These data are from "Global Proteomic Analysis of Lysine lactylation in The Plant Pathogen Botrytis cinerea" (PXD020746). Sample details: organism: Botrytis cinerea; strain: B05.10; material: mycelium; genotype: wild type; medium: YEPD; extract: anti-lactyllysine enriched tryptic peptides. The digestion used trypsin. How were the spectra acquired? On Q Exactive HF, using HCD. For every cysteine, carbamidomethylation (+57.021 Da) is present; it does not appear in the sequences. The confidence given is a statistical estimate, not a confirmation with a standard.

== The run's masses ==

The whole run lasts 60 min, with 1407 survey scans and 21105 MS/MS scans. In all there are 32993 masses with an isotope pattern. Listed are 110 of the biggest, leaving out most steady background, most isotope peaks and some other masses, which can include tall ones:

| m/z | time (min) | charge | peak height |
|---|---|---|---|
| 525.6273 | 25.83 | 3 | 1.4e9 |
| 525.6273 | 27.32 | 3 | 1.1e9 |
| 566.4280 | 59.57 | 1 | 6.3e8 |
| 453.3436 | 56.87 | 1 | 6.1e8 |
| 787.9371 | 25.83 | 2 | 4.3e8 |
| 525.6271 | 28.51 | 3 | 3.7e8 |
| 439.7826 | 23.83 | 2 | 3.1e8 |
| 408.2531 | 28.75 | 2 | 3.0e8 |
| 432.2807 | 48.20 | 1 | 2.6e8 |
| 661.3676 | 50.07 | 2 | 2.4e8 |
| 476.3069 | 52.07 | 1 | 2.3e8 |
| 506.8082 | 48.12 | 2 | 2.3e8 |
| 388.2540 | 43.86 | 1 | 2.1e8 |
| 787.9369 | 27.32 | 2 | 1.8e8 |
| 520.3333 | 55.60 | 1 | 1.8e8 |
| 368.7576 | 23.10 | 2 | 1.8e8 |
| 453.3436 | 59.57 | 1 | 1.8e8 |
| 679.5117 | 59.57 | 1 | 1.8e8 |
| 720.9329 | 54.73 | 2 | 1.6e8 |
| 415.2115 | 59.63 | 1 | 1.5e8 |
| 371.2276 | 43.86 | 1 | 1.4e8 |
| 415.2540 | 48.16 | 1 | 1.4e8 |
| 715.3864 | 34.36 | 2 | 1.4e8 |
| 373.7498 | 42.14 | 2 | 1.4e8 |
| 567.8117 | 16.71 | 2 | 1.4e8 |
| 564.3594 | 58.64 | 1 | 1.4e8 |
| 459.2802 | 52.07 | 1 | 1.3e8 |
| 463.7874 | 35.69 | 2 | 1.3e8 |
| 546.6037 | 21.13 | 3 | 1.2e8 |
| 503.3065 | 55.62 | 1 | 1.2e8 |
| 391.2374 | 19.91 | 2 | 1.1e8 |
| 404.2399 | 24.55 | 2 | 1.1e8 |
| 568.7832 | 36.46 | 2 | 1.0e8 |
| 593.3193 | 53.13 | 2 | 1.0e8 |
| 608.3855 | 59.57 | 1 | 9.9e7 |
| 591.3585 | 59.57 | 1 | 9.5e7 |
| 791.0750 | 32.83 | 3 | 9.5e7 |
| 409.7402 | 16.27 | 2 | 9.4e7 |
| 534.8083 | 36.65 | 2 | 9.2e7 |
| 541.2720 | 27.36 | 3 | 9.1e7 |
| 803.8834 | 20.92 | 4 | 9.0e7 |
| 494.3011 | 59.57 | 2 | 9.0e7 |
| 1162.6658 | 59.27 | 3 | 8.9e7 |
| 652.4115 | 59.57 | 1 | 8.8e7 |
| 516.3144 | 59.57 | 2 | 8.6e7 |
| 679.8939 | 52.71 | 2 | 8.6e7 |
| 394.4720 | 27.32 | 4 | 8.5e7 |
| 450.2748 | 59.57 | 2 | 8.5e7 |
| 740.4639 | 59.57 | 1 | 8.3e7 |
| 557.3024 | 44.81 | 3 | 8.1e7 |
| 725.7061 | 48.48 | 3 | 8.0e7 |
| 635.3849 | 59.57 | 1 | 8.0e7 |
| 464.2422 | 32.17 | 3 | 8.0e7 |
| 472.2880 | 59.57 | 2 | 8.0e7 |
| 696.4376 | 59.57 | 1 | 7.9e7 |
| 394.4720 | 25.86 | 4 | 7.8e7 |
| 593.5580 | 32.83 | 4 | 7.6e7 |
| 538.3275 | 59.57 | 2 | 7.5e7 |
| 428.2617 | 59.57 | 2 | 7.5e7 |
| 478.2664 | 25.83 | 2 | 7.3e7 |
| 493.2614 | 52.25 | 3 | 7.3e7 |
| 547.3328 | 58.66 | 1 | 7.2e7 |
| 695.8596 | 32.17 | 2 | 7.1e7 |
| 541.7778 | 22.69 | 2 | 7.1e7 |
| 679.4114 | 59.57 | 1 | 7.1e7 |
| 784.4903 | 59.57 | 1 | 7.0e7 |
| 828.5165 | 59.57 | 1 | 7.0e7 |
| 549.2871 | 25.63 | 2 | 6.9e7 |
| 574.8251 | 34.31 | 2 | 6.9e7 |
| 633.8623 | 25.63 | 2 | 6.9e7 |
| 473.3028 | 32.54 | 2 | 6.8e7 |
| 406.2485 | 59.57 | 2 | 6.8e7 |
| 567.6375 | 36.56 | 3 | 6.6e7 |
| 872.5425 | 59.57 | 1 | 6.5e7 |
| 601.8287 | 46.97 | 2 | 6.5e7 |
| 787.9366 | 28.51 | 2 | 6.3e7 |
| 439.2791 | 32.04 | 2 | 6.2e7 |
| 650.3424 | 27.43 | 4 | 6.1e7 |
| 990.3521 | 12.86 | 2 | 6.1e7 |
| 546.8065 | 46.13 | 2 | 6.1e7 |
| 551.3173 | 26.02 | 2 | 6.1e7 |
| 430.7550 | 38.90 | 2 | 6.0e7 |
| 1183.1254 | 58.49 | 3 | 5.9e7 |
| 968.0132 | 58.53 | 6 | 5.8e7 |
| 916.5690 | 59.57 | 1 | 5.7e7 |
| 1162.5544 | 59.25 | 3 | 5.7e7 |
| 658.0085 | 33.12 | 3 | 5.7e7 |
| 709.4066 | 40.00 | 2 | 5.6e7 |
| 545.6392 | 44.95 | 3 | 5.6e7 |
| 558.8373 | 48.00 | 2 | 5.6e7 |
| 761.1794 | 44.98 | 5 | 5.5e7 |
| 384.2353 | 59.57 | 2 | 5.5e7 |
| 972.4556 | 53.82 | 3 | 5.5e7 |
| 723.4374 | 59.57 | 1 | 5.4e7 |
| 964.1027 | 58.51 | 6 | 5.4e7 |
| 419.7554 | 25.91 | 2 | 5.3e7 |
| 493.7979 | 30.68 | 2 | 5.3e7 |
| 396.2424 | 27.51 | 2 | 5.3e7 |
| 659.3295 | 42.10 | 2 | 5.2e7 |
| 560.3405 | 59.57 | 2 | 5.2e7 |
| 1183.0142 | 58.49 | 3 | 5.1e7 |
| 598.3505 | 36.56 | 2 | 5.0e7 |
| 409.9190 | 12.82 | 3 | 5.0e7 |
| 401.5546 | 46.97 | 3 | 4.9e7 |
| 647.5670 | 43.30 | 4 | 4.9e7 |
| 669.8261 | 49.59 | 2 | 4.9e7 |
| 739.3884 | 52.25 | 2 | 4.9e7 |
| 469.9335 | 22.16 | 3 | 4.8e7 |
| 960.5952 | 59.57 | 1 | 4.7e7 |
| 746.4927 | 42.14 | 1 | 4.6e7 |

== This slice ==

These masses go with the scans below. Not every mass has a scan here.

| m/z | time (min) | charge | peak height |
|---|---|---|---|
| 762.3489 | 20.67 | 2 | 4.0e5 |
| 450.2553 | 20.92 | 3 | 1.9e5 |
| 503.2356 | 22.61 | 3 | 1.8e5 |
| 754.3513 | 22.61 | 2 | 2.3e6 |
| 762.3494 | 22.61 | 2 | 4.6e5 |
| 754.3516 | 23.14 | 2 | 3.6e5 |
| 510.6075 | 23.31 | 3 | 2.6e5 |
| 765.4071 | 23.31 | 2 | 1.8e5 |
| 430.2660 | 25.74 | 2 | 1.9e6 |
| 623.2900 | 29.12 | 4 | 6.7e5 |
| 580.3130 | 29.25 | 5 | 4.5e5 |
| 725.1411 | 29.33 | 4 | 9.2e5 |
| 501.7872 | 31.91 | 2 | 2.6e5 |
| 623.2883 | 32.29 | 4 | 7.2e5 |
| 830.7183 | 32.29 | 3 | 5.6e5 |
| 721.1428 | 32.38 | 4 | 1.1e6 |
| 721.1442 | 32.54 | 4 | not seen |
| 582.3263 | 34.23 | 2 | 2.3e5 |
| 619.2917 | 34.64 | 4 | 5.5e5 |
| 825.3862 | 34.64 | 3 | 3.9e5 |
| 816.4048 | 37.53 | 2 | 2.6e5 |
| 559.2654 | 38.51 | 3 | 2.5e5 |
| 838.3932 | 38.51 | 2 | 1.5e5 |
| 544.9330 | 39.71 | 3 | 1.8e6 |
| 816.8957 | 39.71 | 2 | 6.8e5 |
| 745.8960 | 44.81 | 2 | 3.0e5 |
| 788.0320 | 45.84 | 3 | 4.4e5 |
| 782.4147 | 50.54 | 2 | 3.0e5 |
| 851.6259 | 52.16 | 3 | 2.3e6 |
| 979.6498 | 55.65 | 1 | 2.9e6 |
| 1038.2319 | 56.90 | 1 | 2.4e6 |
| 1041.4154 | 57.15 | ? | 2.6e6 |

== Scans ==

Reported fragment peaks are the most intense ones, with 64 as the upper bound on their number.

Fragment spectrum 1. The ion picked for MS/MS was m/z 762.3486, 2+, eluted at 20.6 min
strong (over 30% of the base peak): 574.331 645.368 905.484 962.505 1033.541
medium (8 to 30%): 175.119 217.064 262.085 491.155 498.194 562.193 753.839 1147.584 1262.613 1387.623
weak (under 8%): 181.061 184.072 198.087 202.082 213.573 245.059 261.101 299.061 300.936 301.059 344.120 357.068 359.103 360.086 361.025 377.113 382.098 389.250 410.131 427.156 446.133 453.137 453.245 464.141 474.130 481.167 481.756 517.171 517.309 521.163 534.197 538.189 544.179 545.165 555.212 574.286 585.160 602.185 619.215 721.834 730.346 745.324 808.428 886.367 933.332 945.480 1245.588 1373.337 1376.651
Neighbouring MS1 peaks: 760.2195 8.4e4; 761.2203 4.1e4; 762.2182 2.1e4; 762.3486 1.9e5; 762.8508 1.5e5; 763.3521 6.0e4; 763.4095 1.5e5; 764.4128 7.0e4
Proposed sequence: M[Oxidation]NDNAGPYAGQK[hydroxyisobutyryl]R
Assignment confidence: 90%
Fragment ions: 175.12 y1, 198.09 b2-CH4SO, 245.06 b2-NH3, 262.09 b2, 344.12 int(NDN), 359.10 b3-H2O, 360.09 b3-NH3, 377.11 b3, 389.25 y2, 427.16 b4-CH4SO, 453.25 y7^2, 474.13 b4-NH3, 481.76 y8^2, 491.16 b4, 498.19 b5-CH4SO, 517.31 y3, 534.20 a5, 544.18 b5-H2O, 545.17 b5-NH3, 555.21 b6-CH4SO, 562.19 b5, 574.33 y4, 602.19 b6-NH3, 619.22 b6, 645.37 y5, 730.35 parent-CH4SO^2, 753.84 parent-NH3^2, 808.43 y6, 886.37 b9-CH4SO, 905.48 y7, 933.33 b9-NH3, 945.48 y8-NH3, 962.51 y8, 1033.54 y9, 1147.58 y10, 1245.59 y11-NH3, 1262.61 y11, 1376.65 y12

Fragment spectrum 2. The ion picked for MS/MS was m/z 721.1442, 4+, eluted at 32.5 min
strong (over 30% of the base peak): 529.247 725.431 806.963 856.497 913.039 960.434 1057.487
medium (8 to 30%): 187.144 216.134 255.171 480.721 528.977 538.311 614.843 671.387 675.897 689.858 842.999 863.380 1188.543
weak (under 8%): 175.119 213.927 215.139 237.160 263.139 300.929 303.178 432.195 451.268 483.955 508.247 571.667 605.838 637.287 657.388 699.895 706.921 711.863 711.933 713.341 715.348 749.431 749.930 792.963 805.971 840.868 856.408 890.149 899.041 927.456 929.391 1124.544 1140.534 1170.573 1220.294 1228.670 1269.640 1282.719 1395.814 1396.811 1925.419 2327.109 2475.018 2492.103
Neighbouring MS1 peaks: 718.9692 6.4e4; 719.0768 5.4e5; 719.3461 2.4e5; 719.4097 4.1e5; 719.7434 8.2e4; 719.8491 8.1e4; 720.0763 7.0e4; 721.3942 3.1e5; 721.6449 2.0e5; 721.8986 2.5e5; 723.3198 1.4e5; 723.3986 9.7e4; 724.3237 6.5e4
Proposed sequence: TISKPKGSVRAPQVYVLPPPEEEMTK
Assignment confidence: 90%
Fragment ions: 187.14 a2, 215.14 b2, 216.13 int(SK), 263.14 int(VY), 432.20 y7^2, 480.72 y8^2, 483.96 b14^3, 508.25 y4, 529.25 y9^2, 538.31 b15^3, 637.29 y5, 675.90 b13^2, 725.43 b14^2, 806.96 b15^2, 856.50 b16^2, 863.38 y7, 913.04 b17^2, 960.43 y8, 1057.49 y9, 1170.57 y10, 1269.64 y11

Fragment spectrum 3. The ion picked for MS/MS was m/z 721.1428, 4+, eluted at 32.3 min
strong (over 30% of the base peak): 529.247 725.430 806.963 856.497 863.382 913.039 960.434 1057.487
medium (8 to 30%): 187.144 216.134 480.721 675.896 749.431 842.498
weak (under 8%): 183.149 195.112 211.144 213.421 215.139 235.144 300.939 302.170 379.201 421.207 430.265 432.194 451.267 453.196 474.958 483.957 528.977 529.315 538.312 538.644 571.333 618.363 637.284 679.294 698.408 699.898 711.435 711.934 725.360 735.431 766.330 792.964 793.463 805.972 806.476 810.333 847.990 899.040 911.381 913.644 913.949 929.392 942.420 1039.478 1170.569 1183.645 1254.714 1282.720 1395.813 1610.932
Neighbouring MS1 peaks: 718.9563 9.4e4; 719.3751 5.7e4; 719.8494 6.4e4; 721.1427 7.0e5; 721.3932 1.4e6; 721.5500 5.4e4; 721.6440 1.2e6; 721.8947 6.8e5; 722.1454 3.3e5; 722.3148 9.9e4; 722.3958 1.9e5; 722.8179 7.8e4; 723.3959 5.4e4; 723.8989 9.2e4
The same precursor as scan 2 and at about the same time. The peaks in common include that scan's y5, y7, y7^2, y8, y8^2, y9, y9^2 and y10.
Proposed sequence: TISKPKGSVRAPQVYVLPPPEEEMTK
Assignment confidence: 99%
Fragment ions: 183.15 int(LP-CO), 187.14 a2, 195.11 int(PP), 211.14 int(LP), 215.14 b2, 216.13 int(SK), 302.17 b3, 379.20 y3, 421.21 int(PPPE), 430.27 b4, 432.19 y7^2, 453.20 int(PPEE), 480.72 y8^2, 483.96 b14^3, 529.25 y9^2, 538.31 b15^3, 538.64 b15^3 M+1, 571.33 b16^3, 637.28 y5, 675.90 b13^2, 679.29 int(PPPEEE), 725.43 b14^2, 766.33 y6, 806.96 b15^2, 847.99 b16-NH3^2, 856.50 b16^2, 863.38 y7, 913.04 b17^2, 942.42 y8-H2O, 960.43 y8, 1039.48 y9-H2O, 1057.49 y9, 1170.57 y10

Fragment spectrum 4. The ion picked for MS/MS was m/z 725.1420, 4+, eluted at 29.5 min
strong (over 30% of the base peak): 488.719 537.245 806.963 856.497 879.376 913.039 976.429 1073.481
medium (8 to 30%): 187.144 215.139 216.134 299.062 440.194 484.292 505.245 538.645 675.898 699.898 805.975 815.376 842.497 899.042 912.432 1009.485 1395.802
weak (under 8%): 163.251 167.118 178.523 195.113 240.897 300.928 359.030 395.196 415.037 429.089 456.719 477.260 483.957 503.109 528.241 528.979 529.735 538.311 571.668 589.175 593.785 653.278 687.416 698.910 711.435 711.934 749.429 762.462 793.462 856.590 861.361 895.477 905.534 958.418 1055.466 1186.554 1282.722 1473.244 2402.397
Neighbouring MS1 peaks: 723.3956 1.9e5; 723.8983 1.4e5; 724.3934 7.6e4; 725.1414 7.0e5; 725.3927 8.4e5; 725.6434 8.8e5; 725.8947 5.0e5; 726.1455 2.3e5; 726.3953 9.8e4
Against scan 2, this peptide measures about 15.99 Da heavier. Shared peaks include that scan's b2, b13^2, b14^3, b15^2, b15^3, b16^2 and b17^2. Shifted by that mass, divided by the ion's charge: that scan's y5 to 653.28, y7 to 879.38, y7^2 to 440.19, y8 to 976.43, y8^2 to 488.72.
Proposed sequence: TISKPKGSVRAPQVYVLPPPEEEM[Oxidation]TK
Assignment confidence: 90%
Fragment ions: 167.12 int(PP-CO), 187.14 a2, 195.11 int(PP), 215.14 b2, 216.13 int(SK), 395.20 y3, 440.19 y7^2, 456.72 y8-CH4SO^2, 483.96 b14^3, 488.72 y8^2, 505.25 y9-CH4SO^2, 528.24 y9-H2O^2, 537.25 y9^2, 538.31 b15^3, 538.65 b15^3 M+1, 593.79 y10^2, 653.28 y5, 675.90 b13^2, 806.96 b15^2, 815.38 y7-CH4SO, 856.50 b16^2, 861.36 y7-H2O, 879.38 y7, 912.43 y8-CH4SO, 913.04 b17^2, 958.42 y8-H2O, 976.43 y8, 1009.49 y9-CH4SO, 1055.47 y9-H2O, 1073.48 y9

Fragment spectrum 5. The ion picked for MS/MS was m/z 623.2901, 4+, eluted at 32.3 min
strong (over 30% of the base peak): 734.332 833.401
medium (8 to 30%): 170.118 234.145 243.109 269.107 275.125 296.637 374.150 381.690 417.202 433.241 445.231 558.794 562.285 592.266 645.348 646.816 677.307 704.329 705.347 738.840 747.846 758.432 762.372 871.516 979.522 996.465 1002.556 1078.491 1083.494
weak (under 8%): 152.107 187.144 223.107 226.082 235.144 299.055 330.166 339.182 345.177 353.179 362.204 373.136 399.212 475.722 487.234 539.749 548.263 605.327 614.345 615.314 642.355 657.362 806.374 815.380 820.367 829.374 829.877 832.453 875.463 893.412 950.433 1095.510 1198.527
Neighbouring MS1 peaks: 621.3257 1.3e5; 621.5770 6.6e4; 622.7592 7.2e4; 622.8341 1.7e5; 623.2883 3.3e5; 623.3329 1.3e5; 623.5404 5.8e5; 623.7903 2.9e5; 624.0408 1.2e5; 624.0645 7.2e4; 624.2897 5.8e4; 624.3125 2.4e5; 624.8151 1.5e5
Proposed sequence: HHGIM[Oxidation]IGMGQK[hydroxyisobutyryl]DSYVGDEAQSK
Assignment confidence: 90%
Fragment ions: 234.15 y2, 275.13 b2, 296.64 b5^2, 330.17 int(K[hydroxyisobutyryl]D), 345.18 y3-NH3, 353.18 b6^2, 362.20 y3, 373.14 int(GDEA), 374.15 int(GMGQ), 381.69 b7^2, 417.20 y8^2, 433.24 y4, 445.23 b4, 475.72 b9^2, 539.75 b10^2, 562.29 y5, 592.27 b5, 646.82 b11^2, 677.31 y6, 704.33 b12^2, 705.35 b6, 734.33 y7, 738.84 b13-H2O^2, 747.85 b13^2, 762.37 b7, 820.37 b14-H2O^2, 829.37 b14^2, 829.88 b14^2 M+1, 833.40 y8, 893.41 b8, 950.43 b9, 996.47 y9, 1078.49 b10, 1083.49 y10, 1198.53 y11

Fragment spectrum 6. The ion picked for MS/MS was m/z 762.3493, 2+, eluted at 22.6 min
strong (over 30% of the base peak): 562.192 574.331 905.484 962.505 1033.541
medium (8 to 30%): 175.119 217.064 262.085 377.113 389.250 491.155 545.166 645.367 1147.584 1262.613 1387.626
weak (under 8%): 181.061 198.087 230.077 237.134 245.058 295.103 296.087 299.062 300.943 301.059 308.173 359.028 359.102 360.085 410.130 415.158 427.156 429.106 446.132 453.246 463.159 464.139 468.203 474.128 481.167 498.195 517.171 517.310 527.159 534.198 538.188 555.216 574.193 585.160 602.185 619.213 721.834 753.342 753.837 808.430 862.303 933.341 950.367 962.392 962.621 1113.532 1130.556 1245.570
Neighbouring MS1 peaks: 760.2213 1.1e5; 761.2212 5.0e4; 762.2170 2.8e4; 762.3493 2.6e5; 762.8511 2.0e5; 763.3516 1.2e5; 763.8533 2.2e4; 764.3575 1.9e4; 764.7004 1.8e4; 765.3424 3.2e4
Same precursor as scan 1, but 2 min later. The peaks in common include scan 1's y5, y6, y7, y7^2, y8, y9, y10 and y11.
Proposed sequence: M[Oxidation]NDNAGPYAGQK[hydroxyisobutyryl]R
Assignment confidence: 90%
Fragment ions: 175.12 y1, 198.09 b2-CH4SO, 230.08 int(ND), 245.06 b2-NH3, 262.09 b2, 359.10 b3-H2O, 360.09 b3-NH3, 377.11 b3, 389.25 y2, 415.16 int(NDNA), 427.16 b4-CH4SO, 453.25 y7^2, 463.16 a4, 474.13 b4-NH3, 491.16 b4, 498.20 b5-CH4SO, 517.31 y3, 534.20 a5, 545.17 b5-NH3, 555.22 b6-CH4SO, 562.19 b5, 574.33 y4, 602.19 b6-NH3, 619.21 b6, 645.37 y5, 753.34 parent-H2O^2, 753.84 parent-NH3^2, 808.43 y6, 862.30 b8-NH3, 905.48 y7, 933.34 b9-NH3, 950.37 b9, 962.51 y8, 1033.54 y9, 1130.56 y10-NH3, 1147.58 y10, 1262.61 y11

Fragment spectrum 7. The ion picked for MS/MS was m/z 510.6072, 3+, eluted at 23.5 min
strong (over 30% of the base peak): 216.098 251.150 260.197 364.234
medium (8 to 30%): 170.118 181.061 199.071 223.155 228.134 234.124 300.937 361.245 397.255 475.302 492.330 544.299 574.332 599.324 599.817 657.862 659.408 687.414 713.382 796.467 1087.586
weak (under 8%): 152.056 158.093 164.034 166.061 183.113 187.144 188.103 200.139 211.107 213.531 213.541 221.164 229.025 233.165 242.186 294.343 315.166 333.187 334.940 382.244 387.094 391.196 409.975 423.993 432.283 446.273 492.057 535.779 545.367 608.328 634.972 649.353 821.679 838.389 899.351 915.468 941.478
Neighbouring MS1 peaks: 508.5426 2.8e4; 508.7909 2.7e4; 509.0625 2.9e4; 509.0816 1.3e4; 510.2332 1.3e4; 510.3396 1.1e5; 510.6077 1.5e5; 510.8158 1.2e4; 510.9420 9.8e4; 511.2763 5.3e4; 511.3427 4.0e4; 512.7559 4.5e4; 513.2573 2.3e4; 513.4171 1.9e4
Proposed sequence: SQVQSGFHNLAK[hydroxyisobutyryl]K
Assignment confidence: 85%
Next best: none of these (15%)
Fragment ions: 188.10 a2, 199.07 b2-NH3, 216.10 b2, 315.17 b3, 361.25 y2, 432.28 y3, 544.30 y9^2, 545.37 y4, 599.32 y10-H2O^2, 599.82 y10-NH3^2, 608.33 y10^2, 649.35 y11-NH3^2, 657.86 y11^2, 659.41 y5, 713.38 y12-NH3^2, 796.47 y6, 1087.59 y9

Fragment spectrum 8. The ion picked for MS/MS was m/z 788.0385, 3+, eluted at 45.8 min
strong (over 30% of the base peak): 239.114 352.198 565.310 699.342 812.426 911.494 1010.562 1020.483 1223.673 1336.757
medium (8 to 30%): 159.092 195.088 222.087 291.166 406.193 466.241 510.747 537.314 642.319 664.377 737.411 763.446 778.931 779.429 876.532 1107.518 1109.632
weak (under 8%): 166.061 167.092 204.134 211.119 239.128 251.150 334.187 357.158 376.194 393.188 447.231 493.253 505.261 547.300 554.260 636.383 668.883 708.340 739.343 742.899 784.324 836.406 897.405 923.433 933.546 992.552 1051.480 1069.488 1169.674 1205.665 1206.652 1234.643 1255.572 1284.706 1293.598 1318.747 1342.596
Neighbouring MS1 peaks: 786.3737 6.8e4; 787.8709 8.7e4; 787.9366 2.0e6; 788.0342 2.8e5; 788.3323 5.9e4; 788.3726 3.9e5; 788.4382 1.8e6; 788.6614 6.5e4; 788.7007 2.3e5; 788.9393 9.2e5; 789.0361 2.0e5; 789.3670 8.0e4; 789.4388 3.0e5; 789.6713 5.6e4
Proposed sequence: GHAGAVMCLTAWSPSQNFASGGR
Assignment confidence: 90%
Fragment ions: 159.09 imm(W), 167.09 a2, 195.09 b2, 376.19 y4, 447.23 y5, 493.25 b6, 510.75 y10^2, 554.26 y11^2, 708.34 y7, 784.32 b8, 836.41 y8, 897.41 b9, 923.43 y9, 1020.48 y10, 1051.48 b11-H2O, 1069.49 b11, 1107.52 y11, 1255.57 b12, 1293.60 y12, 1342.60 b13

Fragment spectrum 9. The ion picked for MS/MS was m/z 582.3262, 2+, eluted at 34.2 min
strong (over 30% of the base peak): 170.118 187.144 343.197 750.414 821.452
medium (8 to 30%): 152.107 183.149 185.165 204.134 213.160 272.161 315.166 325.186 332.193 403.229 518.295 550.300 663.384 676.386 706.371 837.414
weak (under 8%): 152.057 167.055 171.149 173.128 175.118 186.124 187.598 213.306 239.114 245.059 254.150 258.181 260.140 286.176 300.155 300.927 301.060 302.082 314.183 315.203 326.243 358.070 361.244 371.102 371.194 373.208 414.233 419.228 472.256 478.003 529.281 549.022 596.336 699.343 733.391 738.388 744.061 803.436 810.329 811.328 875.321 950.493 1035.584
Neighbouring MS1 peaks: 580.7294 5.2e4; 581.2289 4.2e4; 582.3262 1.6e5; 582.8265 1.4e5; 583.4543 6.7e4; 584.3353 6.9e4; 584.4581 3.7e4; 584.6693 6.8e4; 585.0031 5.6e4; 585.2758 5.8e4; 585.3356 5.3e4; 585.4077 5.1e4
Proposed sequence: AGK[hydroxyisobutyryl]ASLFAQGK
Assignment confidence: 90%
Fragment ions: 186.12 y2-H2O, 204.13 y2, 258.18 int(K[hydroxyisobutyryl]A-CO), 272.16 int(GK[hydroxyisobutyryl]), 286.18 int(K[hydroxyisobutyryl]A), 314.18 y3-H2O, 315.17 y3-NH3, 315.20 a3, 325.19 b3-H2O, 332.19 y3, 343.20 b3, 373.21 int(K[hydroxyisobutyryl]AS), 403.23 y4, 414.23 b4, 419.23 int(ASLF), 518.30 y9^2, 550.30 y5, 596.34 b6-H2O, 663.38 y6, 733.39 y7-NH3, 750.41 y7, 803.44 y8-H2O, 821.45 y8, 1035.58 y9

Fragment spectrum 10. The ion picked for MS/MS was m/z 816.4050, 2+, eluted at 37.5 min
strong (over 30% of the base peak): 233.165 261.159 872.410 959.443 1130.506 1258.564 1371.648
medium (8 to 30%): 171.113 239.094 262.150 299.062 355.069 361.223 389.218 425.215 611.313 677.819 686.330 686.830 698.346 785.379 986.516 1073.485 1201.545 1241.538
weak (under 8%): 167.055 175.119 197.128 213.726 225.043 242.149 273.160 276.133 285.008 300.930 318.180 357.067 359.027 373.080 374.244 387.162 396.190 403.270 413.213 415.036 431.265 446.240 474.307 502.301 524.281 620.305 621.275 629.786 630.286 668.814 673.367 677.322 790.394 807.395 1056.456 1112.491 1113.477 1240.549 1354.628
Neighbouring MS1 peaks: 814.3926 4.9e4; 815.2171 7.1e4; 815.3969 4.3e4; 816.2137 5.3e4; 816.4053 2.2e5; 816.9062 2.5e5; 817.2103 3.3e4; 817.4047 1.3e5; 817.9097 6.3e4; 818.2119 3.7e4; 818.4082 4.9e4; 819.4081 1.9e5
Proposed sequence: FIIGAGNSSSSSVYSR
Assignment confidence: 99%
Fragment ions: 171.11 int(IG), 175.12 y1, 233.17 a2, 242.15 int(IGA), 261.16 b2, 262.15 y2, 374.24 b3, 403.27 a4, 425.22 y3, 431.27 b4, 474.31 a5, 502.30 b5, 524.28 y4, 611.31 y5, 621.28 y13-NH3^2, 629.79 y13^2, 630.29 y13^2 M+1, 673.37 b7, 677.32 y14-H2O^2, 677.82 y14-NH3^2, 686.33 y14^2, 686.83 y14^2 M+1, 698.35 y6, 785.38 y7, 807.40 parent-H2O^2, 872.41 y8, 959.44 y9, 1056.46 y10-NH3, 1073.49 y10, 1112.49 y11-H2O, 1113.48 y11-NH3, 1130.51 y11, 1201.55 y12, 1240.55 y13-H2O, 1241.54 y13-NH3, 1258.56 y13, 1354.63 y14-NH3, 1371.65 y14

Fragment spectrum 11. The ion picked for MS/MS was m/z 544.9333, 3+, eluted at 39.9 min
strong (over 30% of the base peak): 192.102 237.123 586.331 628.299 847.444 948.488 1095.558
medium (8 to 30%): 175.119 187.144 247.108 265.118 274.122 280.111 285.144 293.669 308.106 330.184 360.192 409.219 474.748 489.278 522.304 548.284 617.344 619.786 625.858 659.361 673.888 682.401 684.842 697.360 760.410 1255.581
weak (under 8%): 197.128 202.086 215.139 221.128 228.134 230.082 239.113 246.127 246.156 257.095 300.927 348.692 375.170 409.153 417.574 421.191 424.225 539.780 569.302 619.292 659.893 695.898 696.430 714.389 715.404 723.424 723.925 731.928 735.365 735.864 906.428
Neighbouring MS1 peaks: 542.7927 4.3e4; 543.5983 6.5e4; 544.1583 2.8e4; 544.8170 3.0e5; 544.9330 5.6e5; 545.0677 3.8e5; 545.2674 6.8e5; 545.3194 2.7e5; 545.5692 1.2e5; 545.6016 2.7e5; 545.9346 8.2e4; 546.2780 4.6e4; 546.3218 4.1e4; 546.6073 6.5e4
Proposed sequence: YTLCFTSTHLYAR
Assignment confidence: 99%
Fragment ions: 175.12 y1, 187.14 int(TL-CO), 197.13 int(TL-H2O), 215.14 int(TL), 237.12 a2, 239.11 int(TH), 246.13 int(LC-CO), 246.16 y2, 247.11 b2-H2O, 265.12 b2, 274.12 int(LC), 280.11 int(CF-CO), 308.11 int(CF), 330.18 y5^2, 360.19 b3-H2O, 375.17 int(TLC), 409.15 int(CFT), 409.22 y3, 421.19 int(LCF), 424.23 y7^2, 474.75 y8^2, 522.30 y4, 548.28 y9^2, 619.29 y10-H2O^2, 619.79 y10-NH3^2, 628.30 y10^2, 659.36 y5, 684.84 y11^2, 735.37 y12^2, 735.86 y12^2 M+1, 760.41 y6, 847.44 y7, 948.49 y8, 1095.56 y9, 1255.58 y10

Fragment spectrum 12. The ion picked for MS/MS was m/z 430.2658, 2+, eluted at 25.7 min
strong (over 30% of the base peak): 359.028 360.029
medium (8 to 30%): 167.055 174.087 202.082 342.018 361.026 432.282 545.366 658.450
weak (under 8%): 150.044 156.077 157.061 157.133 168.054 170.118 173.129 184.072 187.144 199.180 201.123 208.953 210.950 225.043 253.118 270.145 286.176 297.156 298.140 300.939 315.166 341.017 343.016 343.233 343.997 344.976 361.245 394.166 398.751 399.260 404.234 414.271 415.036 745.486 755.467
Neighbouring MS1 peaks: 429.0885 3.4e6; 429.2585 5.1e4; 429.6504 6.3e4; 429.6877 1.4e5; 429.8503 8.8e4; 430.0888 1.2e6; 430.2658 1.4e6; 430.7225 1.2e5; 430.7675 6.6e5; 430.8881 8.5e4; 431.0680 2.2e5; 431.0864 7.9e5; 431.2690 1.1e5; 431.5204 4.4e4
Proposed sequence: NSLLAK[hydroxyisobutyryl]K
Assignment confidence: 40%
Next best: NSIIAK[hydroxyisobutyryl]K (40%); NSLLAKK[hydroxyisobutyryl] (5%)
Fragment ions, taking the likeliest candidate: 174.09 a2, 184.07 b2-H2O, 202.08 b2, 297.16 b3-H2O, 298.14 b3-NH3, 315.17 b3, 343.23 y2-H2O, 361.25 y2, 399.26 int(LAK[hydroxyisobutyryl]), 414.27 y3-H2O, 432.28 y3, 545.37 y4, 658.45 y5, 745.49 y6

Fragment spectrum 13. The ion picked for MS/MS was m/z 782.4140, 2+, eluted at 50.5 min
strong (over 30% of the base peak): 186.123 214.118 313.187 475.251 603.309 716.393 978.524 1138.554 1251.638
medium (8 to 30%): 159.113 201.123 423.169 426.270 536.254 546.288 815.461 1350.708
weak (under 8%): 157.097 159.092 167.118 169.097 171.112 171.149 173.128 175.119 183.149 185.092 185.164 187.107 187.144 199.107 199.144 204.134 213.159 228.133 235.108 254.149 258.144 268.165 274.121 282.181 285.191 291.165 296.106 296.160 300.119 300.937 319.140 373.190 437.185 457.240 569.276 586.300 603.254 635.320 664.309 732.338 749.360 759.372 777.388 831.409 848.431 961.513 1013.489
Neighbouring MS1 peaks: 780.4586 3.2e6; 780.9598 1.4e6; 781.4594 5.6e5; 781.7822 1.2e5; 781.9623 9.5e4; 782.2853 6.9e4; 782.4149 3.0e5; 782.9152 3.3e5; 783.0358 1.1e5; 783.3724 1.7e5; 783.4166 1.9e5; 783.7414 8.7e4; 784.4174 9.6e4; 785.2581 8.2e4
Proposed sequence: NVVLCYVLGAPSSGK
Assignment confidence: 99%
Fragment ions: 157.10 int(PS-CO), 169.10 int(AP), 171.11 int(LG), 171.15 int(VV-CO), 185.09 int(PS), 185.16 int(VL-CO), 186.12 a2, 187.11 y2-NH3, 199.14 int(VV), 204.13 y2, 213.16 int(VL), 214.12 b2, 274.12 int(LC), 285.19 a3, 291.17 y3, 296.16 b3-NH3, 313.19 b3, 373.19 int(VLC), 423.17 int(CYV), 426.27 b4, 437.19 int(LCY), 457.24 y5-H2O, 475.25 y5, 536.25 int(VLCY), 546.29 y6, 569.28 b5-NH3, 586.30 b5, 603.31 y7, 716.39 y8, 732.34 b6-NH3, 749.36 b6, 815.46 y9, 831.41 b7-NH3, 848.43 b7, 961.51 b8, 978.52 y10, 1138.55 y11, 1251.64 y12, 1350.71 y13

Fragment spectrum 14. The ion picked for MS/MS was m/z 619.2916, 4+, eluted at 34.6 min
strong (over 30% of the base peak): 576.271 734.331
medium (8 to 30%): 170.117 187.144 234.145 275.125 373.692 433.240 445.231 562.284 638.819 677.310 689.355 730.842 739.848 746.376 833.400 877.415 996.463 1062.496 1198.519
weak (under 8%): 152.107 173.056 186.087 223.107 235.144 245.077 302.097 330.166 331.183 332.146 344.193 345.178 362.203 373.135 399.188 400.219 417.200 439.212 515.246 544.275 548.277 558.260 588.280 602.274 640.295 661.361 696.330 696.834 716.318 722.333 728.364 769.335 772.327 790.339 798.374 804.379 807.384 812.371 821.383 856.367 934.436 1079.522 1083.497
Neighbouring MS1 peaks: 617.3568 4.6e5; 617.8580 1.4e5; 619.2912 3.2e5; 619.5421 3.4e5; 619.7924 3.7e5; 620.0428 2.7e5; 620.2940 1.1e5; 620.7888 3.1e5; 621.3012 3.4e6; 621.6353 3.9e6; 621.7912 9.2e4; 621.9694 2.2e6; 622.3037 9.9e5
Against scan 5, the neutral mass is about 15.99 Da lighter. The peaks in common include that scan's y5, y6, y7, y8, y8^2, y9, y10 and y11. Moved by the same mass, divided by the ion's charge: that scan's b5 to 576.27, b6 to 689.36, b6^2 to 345.18, b7 to 746.38, b7^2 to 373.69.
Proposed sequence: HHGIMIGMGQK[hydroxyisobutyryl]DSYVGDEAQSK
Assignment confidence: 90%
Fragment ions: 173.06 int(GD), 186.09 int(GQ), 234.15 y2, 245.08 int(DE), 275.13 b2, 302.10 int(GDE), 330.17 int(K[hydroxyisobutyryl]D), 332.15 b3, 344.19 y3-H2O, 345.18 b6^2, 362.20 y3, 373.14 int(GDEA), 373.69 b7^2, 400.22 int(GQK[hydroxyisobutyryl]), 417.20 y8^2, 433.24 y4, 439.21 b8^2, 445.23 b4, 515.25 int(GQK[hydroxyisobutyryl]D), 544.28 y5-H2O, 548.28 a5, 558.26 b5-H2O, 562.28 y5, 576.27 b5, 638.82 b11^2, 661.36 a6, 677.31 y6, 689.36 b6, 696.33 b12^2, 696.83 b12^2 M+1, 716.32 y7-H2O, 728.36 b7-H2O, 730.84 b13-H2O^2, 734.33 y7, 739.85 b13^2, 746.38 b7, 812.37 b14-H2O^2, 821.38 b14^2, 833.40 y8, 877.42 b8, 934.44 b9, 996.46 y9, 1062.50 b10, 1083.50 y10, 1198.52 y11

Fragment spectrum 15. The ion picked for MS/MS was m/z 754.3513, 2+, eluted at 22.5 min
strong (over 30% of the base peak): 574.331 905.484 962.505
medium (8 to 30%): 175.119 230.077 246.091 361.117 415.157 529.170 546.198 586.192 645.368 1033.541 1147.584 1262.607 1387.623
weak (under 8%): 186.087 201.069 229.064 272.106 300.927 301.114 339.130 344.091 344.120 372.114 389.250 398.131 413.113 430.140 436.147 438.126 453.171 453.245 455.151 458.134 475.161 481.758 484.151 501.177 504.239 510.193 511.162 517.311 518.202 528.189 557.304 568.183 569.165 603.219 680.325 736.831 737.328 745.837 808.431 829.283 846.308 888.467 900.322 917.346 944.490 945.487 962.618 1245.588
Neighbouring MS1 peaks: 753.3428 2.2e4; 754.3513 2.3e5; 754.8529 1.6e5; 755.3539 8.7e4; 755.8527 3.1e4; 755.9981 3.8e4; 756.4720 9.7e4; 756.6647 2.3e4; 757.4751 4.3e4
Relative to scan 1, this peptide measures about 15.99 Da lighter. Shared peaks include scan 1's y6, y7, y7^2, y8, y8^2, y9, y10 and y11. Shifted by that mass: that scan's b2 to 246.09, b3 to 361.12, b4 to 475.16, b5 to 546.20, b6 to 603.22.
Proposed sequence: MNDNAGPYAGQK[hydroxyisobutyryl]R
Assignment confidence: 90%
Fragment ions: 175.12 y1, 186.09 int(NA), 229.06 b2-NH3, 230.08 int(ND), 246.09 b2, 301.11 int(DNA), 344.09 b3-NH3, 344.12 int(NDN), 361.12 b3, 389.25 y2, 415.16 int(NDNA), 453.25 y7^2, 458.13 b4-NH3, 475.16 b4, 481.76 y8^2, 517.31 y3, 518.20 a5, 528.19 b5-H2O, 529.17 b5-NH3, 546.20 b5, 557.30 y4-NH3, 574.33 y4, 586.19 b6-NH3, 603.22 b6, 645.37 y5, 745.84 parent-NH3^2, 808.43 y6, 846.31 b8-NH3, 905.48 y7, 917.35 b9-NH3, 945.49 y8-NH3, 962.51 y8, 1033.54 y9, 1147.58 y10, 1245.59 y11-NH3, 1262.61 y11

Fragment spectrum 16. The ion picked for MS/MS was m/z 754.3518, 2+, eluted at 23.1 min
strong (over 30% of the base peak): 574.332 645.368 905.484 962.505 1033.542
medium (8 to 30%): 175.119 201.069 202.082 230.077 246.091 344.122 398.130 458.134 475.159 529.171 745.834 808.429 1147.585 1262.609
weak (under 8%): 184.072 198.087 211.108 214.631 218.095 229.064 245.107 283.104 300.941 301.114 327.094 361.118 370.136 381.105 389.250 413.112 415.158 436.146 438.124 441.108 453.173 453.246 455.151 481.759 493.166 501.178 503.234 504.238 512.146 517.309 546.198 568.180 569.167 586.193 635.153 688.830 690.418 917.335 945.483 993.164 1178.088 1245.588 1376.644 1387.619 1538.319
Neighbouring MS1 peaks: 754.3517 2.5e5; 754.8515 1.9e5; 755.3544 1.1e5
The same precursor as scan 15. The peaks in common include that scan's y6, y7, y7^2, y8, y8^2, y9, y10 and y11.
Proposed sequence: MNDNAGPYAGQK[hydroxyisobutyryl]R
Assignment confidence: 90%
Fragment ions: 175.12 y1, 202.08 int(ND-CO), 218.10 a2, 229.06 b2-NH3, 230.08 int(ND), 246.09 b2, 301.11 int(DNA), 344.12 int(NDN), 361.12 b3, 389.25 y2, 415.16 int(NDNA), 453.25 y7^2, 458.13 b4-NH3, 475.16 b4, 481.76 y8^2, 517.31 y3, 529.17 b5-NH3, 546.20 b5, 574.33 y4, 586.19 b6-NH3, 645.37 y5, 688.83 y12^2, 745.83 parent-NH3^2, 808.43 y6, 905.48 y7, 945.48 y8-NH3, 962.51 y8, 1033.54 y9, 1147.59 y10, 1245.59 y11-NH3, 1262.61 y11, 1376.64 y12

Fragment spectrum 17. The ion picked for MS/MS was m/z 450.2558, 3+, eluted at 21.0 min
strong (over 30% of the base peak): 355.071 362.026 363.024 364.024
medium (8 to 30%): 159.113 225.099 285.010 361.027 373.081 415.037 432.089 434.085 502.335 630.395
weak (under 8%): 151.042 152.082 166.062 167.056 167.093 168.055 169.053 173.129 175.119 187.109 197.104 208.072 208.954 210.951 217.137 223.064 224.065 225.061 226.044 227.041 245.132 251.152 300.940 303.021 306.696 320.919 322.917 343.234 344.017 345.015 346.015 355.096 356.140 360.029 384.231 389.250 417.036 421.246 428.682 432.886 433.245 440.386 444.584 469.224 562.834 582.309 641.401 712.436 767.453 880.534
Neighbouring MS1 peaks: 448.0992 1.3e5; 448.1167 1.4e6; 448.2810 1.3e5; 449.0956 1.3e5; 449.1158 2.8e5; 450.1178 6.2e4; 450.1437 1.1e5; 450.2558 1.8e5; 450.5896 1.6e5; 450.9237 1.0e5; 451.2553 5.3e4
Proposed sequence: SHMLIHQLK[hydroxyisobutyryl]R
Assignment confidence: 90%
Fragment ions: 175.12 y1, 197.10 a2, 225.10 b2, 356.14 b3, 384.23 y5^2, 389.25 y2, 421.25 y9^3, 444.58 parent-NH3^3, 469.22 b4, 502.34 y3, 562.83 y8^2, 582.31 b5, 630.40 y4, 767.45 y5, 880.53 y6

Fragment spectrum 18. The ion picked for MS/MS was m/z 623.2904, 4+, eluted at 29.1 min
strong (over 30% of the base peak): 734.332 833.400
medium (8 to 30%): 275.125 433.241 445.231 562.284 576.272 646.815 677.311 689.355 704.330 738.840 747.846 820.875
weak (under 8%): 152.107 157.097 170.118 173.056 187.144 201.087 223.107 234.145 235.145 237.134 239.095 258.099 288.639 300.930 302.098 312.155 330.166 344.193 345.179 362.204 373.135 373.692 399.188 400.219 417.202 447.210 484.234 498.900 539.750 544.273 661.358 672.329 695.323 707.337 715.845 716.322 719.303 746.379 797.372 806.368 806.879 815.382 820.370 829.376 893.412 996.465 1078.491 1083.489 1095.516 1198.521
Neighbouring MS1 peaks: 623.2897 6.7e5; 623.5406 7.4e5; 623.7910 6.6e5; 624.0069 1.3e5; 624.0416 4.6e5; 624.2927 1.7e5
The same precursor as scan 5, but 3 min earlier. A modification may sit on another residue here, which would move the fragments between the two sites. Recurring here: that scan's y5, y6, y7, y8, y8^2, y9, y10 and y11.
Proposed sequence: HHGIMIGM[Oxidation]GQK[hydroxyisobutyryl]DSYVGDEAQSK
Assignment confidence: 90%
Fragment ions: 157.10 int(VG), 173.06 int(GD), 201.09 int(EA), 234.15 y2, 275.13 b2, 288.64 b5^2, 302.10 int(GDE), 330.17 int(K[hydroxyisobutyryl]D), 344.19 y3-H2O, 345.18 b6^2, 362.20 y3, 373.14 int(GDEA), 373.69 b7^2, 400.22 int(GQK[hydroxyisobutyryl]), 417.20 y8^2, 433.24 y4, 445.23 b4, 447.21 b8^2, 498.90 b13^3, 539.75 b10^2, 544.27 y5-H2O, 562.28 y5, 576.27 b5, 646.82 b11^2, 661.36 a6, 677.31 y6, 689.36 b6, 695.32 b12-H2O^2, 704.33 b12^2, 716.32 y7-H2O, 734.33 y7, 738.84 b13-H2O^2, 746.38 b7, 747.85 b13^2, 815.38 y8-H2O, 820.37 b14-H2O^2, 820.88 b14-H2O^2 M+1, 829.38 b14^2, 833.40 y8, 893.41 b8, 996.47 y9, 1078.49 b10, 1083.49 y10, 1198.52 y11

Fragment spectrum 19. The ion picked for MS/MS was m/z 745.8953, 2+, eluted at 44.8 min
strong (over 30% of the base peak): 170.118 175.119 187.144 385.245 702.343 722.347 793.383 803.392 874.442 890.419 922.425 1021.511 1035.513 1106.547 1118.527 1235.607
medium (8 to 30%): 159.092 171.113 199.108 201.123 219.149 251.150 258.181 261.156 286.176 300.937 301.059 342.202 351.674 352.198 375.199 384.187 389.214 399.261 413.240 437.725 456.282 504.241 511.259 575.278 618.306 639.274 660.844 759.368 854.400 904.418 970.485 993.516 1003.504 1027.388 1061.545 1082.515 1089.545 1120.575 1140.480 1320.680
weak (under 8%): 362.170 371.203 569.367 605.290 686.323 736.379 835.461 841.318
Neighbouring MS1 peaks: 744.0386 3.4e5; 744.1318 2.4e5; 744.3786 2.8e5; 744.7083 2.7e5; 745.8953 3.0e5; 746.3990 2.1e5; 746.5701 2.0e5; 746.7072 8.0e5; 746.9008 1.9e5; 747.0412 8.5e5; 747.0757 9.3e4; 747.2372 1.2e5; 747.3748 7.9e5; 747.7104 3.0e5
Proposed sequence: AVK[hydroxyisobutyryl]ALEAFADQNK
Assignment confidence: 90%
Fragment ions: 171.11 b2, 261.16 y2, 371.20 y3-H2O, 385.25 b3, 389.21 y3, 399.26 int(K[hydroxyisobutyryl]AL), 456.28 b4, 504.24 y4, 569.37 b5, 575.28 y5, 660.84 y11^2, 722.35 y6, 793.38 y7, 904.42 y8-H2O, 922.43 y8, 1035.51 y9, 1106.55 y10, 1320.68 y11

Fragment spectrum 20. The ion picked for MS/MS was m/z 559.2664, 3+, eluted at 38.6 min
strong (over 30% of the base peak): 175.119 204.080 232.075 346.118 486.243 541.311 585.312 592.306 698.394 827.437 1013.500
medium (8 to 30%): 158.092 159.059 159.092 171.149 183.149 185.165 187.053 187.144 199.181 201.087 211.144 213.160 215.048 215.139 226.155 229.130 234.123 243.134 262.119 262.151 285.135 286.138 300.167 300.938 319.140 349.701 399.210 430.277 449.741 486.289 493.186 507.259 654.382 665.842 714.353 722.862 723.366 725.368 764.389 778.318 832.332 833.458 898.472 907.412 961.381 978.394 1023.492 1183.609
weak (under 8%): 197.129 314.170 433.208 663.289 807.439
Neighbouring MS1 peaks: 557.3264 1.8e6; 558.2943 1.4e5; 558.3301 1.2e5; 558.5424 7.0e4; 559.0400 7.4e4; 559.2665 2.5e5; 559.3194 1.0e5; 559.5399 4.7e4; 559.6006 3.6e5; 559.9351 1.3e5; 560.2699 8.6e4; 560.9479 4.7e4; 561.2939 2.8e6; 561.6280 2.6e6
Proposed sequence: CANFGLDAELVSHSR
Assignment confidence: 99%
Fragment ions: 158.09 y1-NH3, 175.12 y1, 185.17 int(LV-CO), 201.09 int(AE), 204.08 a2, 213.16 int(LV), 215.14 int(EL-CO), 232.08 b2, 234.12 int(NF-CO), 243.13 int(EL), 262.12 int(NF), 262.15 y2, 286.14 int(GLD), 314.17 int(AEL), 319.14 int(NFG), 346.12 b3, 349.70 y6^2, 399.21 y3, 433.21 int(FGLD), 449.74 y8^2, 486.24 y4, 493.19 b4, 507.26 y9^2, 585.31 y5, 592.31 y11^2, 663.29 b6, 665.84 y12^2, 698.39 y6, 714.35 y13-NH3^2, 722.86 y13^2, 723.37 y13^2 M+1, 778.32 b7, 827.44 y7, 832.33 b8-NH3, 898.47 y8, 961.38 b9-NH3, 978.39 b9, 1013.50 y9, 1183.61 y11

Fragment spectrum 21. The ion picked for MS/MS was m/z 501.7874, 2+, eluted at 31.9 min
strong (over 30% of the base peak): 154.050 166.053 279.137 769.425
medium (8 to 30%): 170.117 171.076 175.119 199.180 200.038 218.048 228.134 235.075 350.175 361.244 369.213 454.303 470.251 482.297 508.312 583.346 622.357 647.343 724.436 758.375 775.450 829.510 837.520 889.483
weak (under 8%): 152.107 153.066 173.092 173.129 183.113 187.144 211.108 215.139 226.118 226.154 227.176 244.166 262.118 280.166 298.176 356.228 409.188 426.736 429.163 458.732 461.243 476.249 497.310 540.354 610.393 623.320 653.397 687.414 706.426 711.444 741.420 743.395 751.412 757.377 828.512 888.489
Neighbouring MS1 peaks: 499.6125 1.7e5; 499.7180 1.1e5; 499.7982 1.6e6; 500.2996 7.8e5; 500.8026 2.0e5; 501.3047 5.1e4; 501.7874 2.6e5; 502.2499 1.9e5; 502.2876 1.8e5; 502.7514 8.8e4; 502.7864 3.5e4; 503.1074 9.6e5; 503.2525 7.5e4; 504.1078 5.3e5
Proposed sequence: LNKPSIALM[Oxidation]
Assignment confidence: 99%
Fragment ions: 166.05 y1, 211.11 b2-NH3, 215.14 y2-CH4SO, 228.13 b2, 279.14 y2, 280.17 int(PSI-H2O), 298.18 int(PSI), 350.18 y3, 356.23 b3, 369.21 int(PSIA), 482.30 int(PSIAL), 583.35 y6-CH4SO, 647.34 y6, 653.40 b6, 706.43 b7-H2O, 711.44 y7-CH4SO, 724.44 b7, 837.52 b8, 889.48 y8

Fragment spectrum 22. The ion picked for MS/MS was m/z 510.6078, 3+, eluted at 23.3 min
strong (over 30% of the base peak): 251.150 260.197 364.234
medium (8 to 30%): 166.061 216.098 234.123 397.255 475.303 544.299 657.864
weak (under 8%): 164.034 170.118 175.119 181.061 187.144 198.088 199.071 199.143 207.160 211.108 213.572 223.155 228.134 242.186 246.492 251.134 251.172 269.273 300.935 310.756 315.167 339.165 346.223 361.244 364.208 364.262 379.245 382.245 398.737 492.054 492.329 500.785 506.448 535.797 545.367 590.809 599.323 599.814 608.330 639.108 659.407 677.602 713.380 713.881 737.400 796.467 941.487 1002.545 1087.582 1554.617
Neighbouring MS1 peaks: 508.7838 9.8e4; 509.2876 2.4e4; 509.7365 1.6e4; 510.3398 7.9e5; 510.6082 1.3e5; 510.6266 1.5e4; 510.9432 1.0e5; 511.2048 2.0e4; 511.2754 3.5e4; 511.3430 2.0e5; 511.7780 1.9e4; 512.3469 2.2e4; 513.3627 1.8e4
Same precursor as scan 7 and at about the same time. Recurring here: scan 7's y2, y4, y5, y6, y9, y9^2, y10^2 and y11^2.
Proposed sequence: SQVQSGFHNLAK[hydroxyisobutyryl]K
Assignment confidence: 85%
Next best: none of these (15%)
Fragment ions: 198.09 b2-H2O, 199.07 b2-NH3, 216.10 b2, 315.17 b3, 361.24 y2, 398.74 y6^2, 500.79 y8^2, 544.30 y9^2, 545.37 y4, 599.32 y10-H2O^2, 599.81 y10-NH3^2, 608.33 y10^2, 657.86 y11^2, 659.41 y5, 713.38 y12-NH3^2, 713.88 y12-NH3^2 M+1, 796.47 y6, 1087.58 y9

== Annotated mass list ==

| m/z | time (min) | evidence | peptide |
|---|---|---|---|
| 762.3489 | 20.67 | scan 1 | M[Oxidation]NDNAGPYAGQK[hydroxyisobutyryl]R |
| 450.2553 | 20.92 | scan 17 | SHMLIHQLK[hydroxyisobutyryl]R |
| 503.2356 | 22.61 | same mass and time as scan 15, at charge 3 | MNDNAGPYAGQK[hydroxyisobutyryl]R |
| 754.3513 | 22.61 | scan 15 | MNDNAGPYAGQK[hydroxyisobutyryl]R |
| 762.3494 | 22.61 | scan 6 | M[Oxidation]NDNAGPYAGQK[hydroxyisobutyryl]R |
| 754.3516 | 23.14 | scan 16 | MNDNAGPYAGQK[hydroxyisobutyryl]R |
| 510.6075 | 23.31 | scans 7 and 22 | SQVQSGFHNLAK[hydroxyisobutyryl]K |
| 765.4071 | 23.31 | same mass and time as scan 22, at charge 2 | SQVQSGFHNLAK[hydroxyisobutyryl]K |
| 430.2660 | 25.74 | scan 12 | NSLLAK[hydroxyisobutyryl]K (site uncertain) |
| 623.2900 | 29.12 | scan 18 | HHGIMIGM[Oxidation]GQK[hydroxyisobutyryl]DSYVGDEAQSK |
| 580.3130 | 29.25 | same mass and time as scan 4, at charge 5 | TISKPKGSVRAPQVYVLPPPEEEM[Oxidation]TK |
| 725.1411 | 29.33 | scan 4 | TISKPKGSVRAPQVYVLPPPEEEM[Oxidation]TK |
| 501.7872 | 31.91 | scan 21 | LNKPSIALM[Oxidation] |
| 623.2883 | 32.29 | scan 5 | HHGIM[Oxidation]IGMGQK[hydroxyisobutyryl]DSYVGDEAQSK |
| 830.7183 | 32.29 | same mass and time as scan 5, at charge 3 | HHGIM[Oxidation]IGMGQK[hydroxyisobutyryl]DSYVGDEAQSK |
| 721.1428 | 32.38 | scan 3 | TISKPKGSVRAPQVYVLPPPEEEMTK |
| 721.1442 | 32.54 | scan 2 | TISKPKGSVRAPQVYVLPPPEEEMTK |
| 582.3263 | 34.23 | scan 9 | AGK[hydroxyisobutyryl]ASLFAQGK |
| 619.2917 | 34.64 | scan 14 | HHGIMIGMGQK[hydroxyisobutyryl]DSYVGDEAQSK |
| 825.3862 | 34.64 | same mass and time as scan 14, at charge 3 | HHGIMIGMGQK[hydroxyisobutyryl]DSYVGDEAQSK |
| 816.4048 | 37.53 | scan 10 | FIIGAGNSSSSSVYSR |
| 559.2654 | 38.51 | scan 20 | CANFGLDAELVSHSR |
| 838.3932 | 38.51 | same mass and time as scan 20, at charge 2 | CANFGLDAELVSHSR |
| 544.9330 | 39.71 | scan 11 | YTLCFTSTHLYAR |
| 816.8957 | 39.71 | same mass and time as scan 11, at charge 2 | YTLCFTSTHLYAR |
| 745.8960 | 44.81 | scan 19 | AVK[hydroxyisobutyryl]ALEAFADQNK |
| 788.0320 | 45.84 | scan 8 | GHAGAVMCLTAWSPSQNFASGGR |
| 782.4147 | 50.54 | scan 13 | NVVLCYVLGAPSSGK |
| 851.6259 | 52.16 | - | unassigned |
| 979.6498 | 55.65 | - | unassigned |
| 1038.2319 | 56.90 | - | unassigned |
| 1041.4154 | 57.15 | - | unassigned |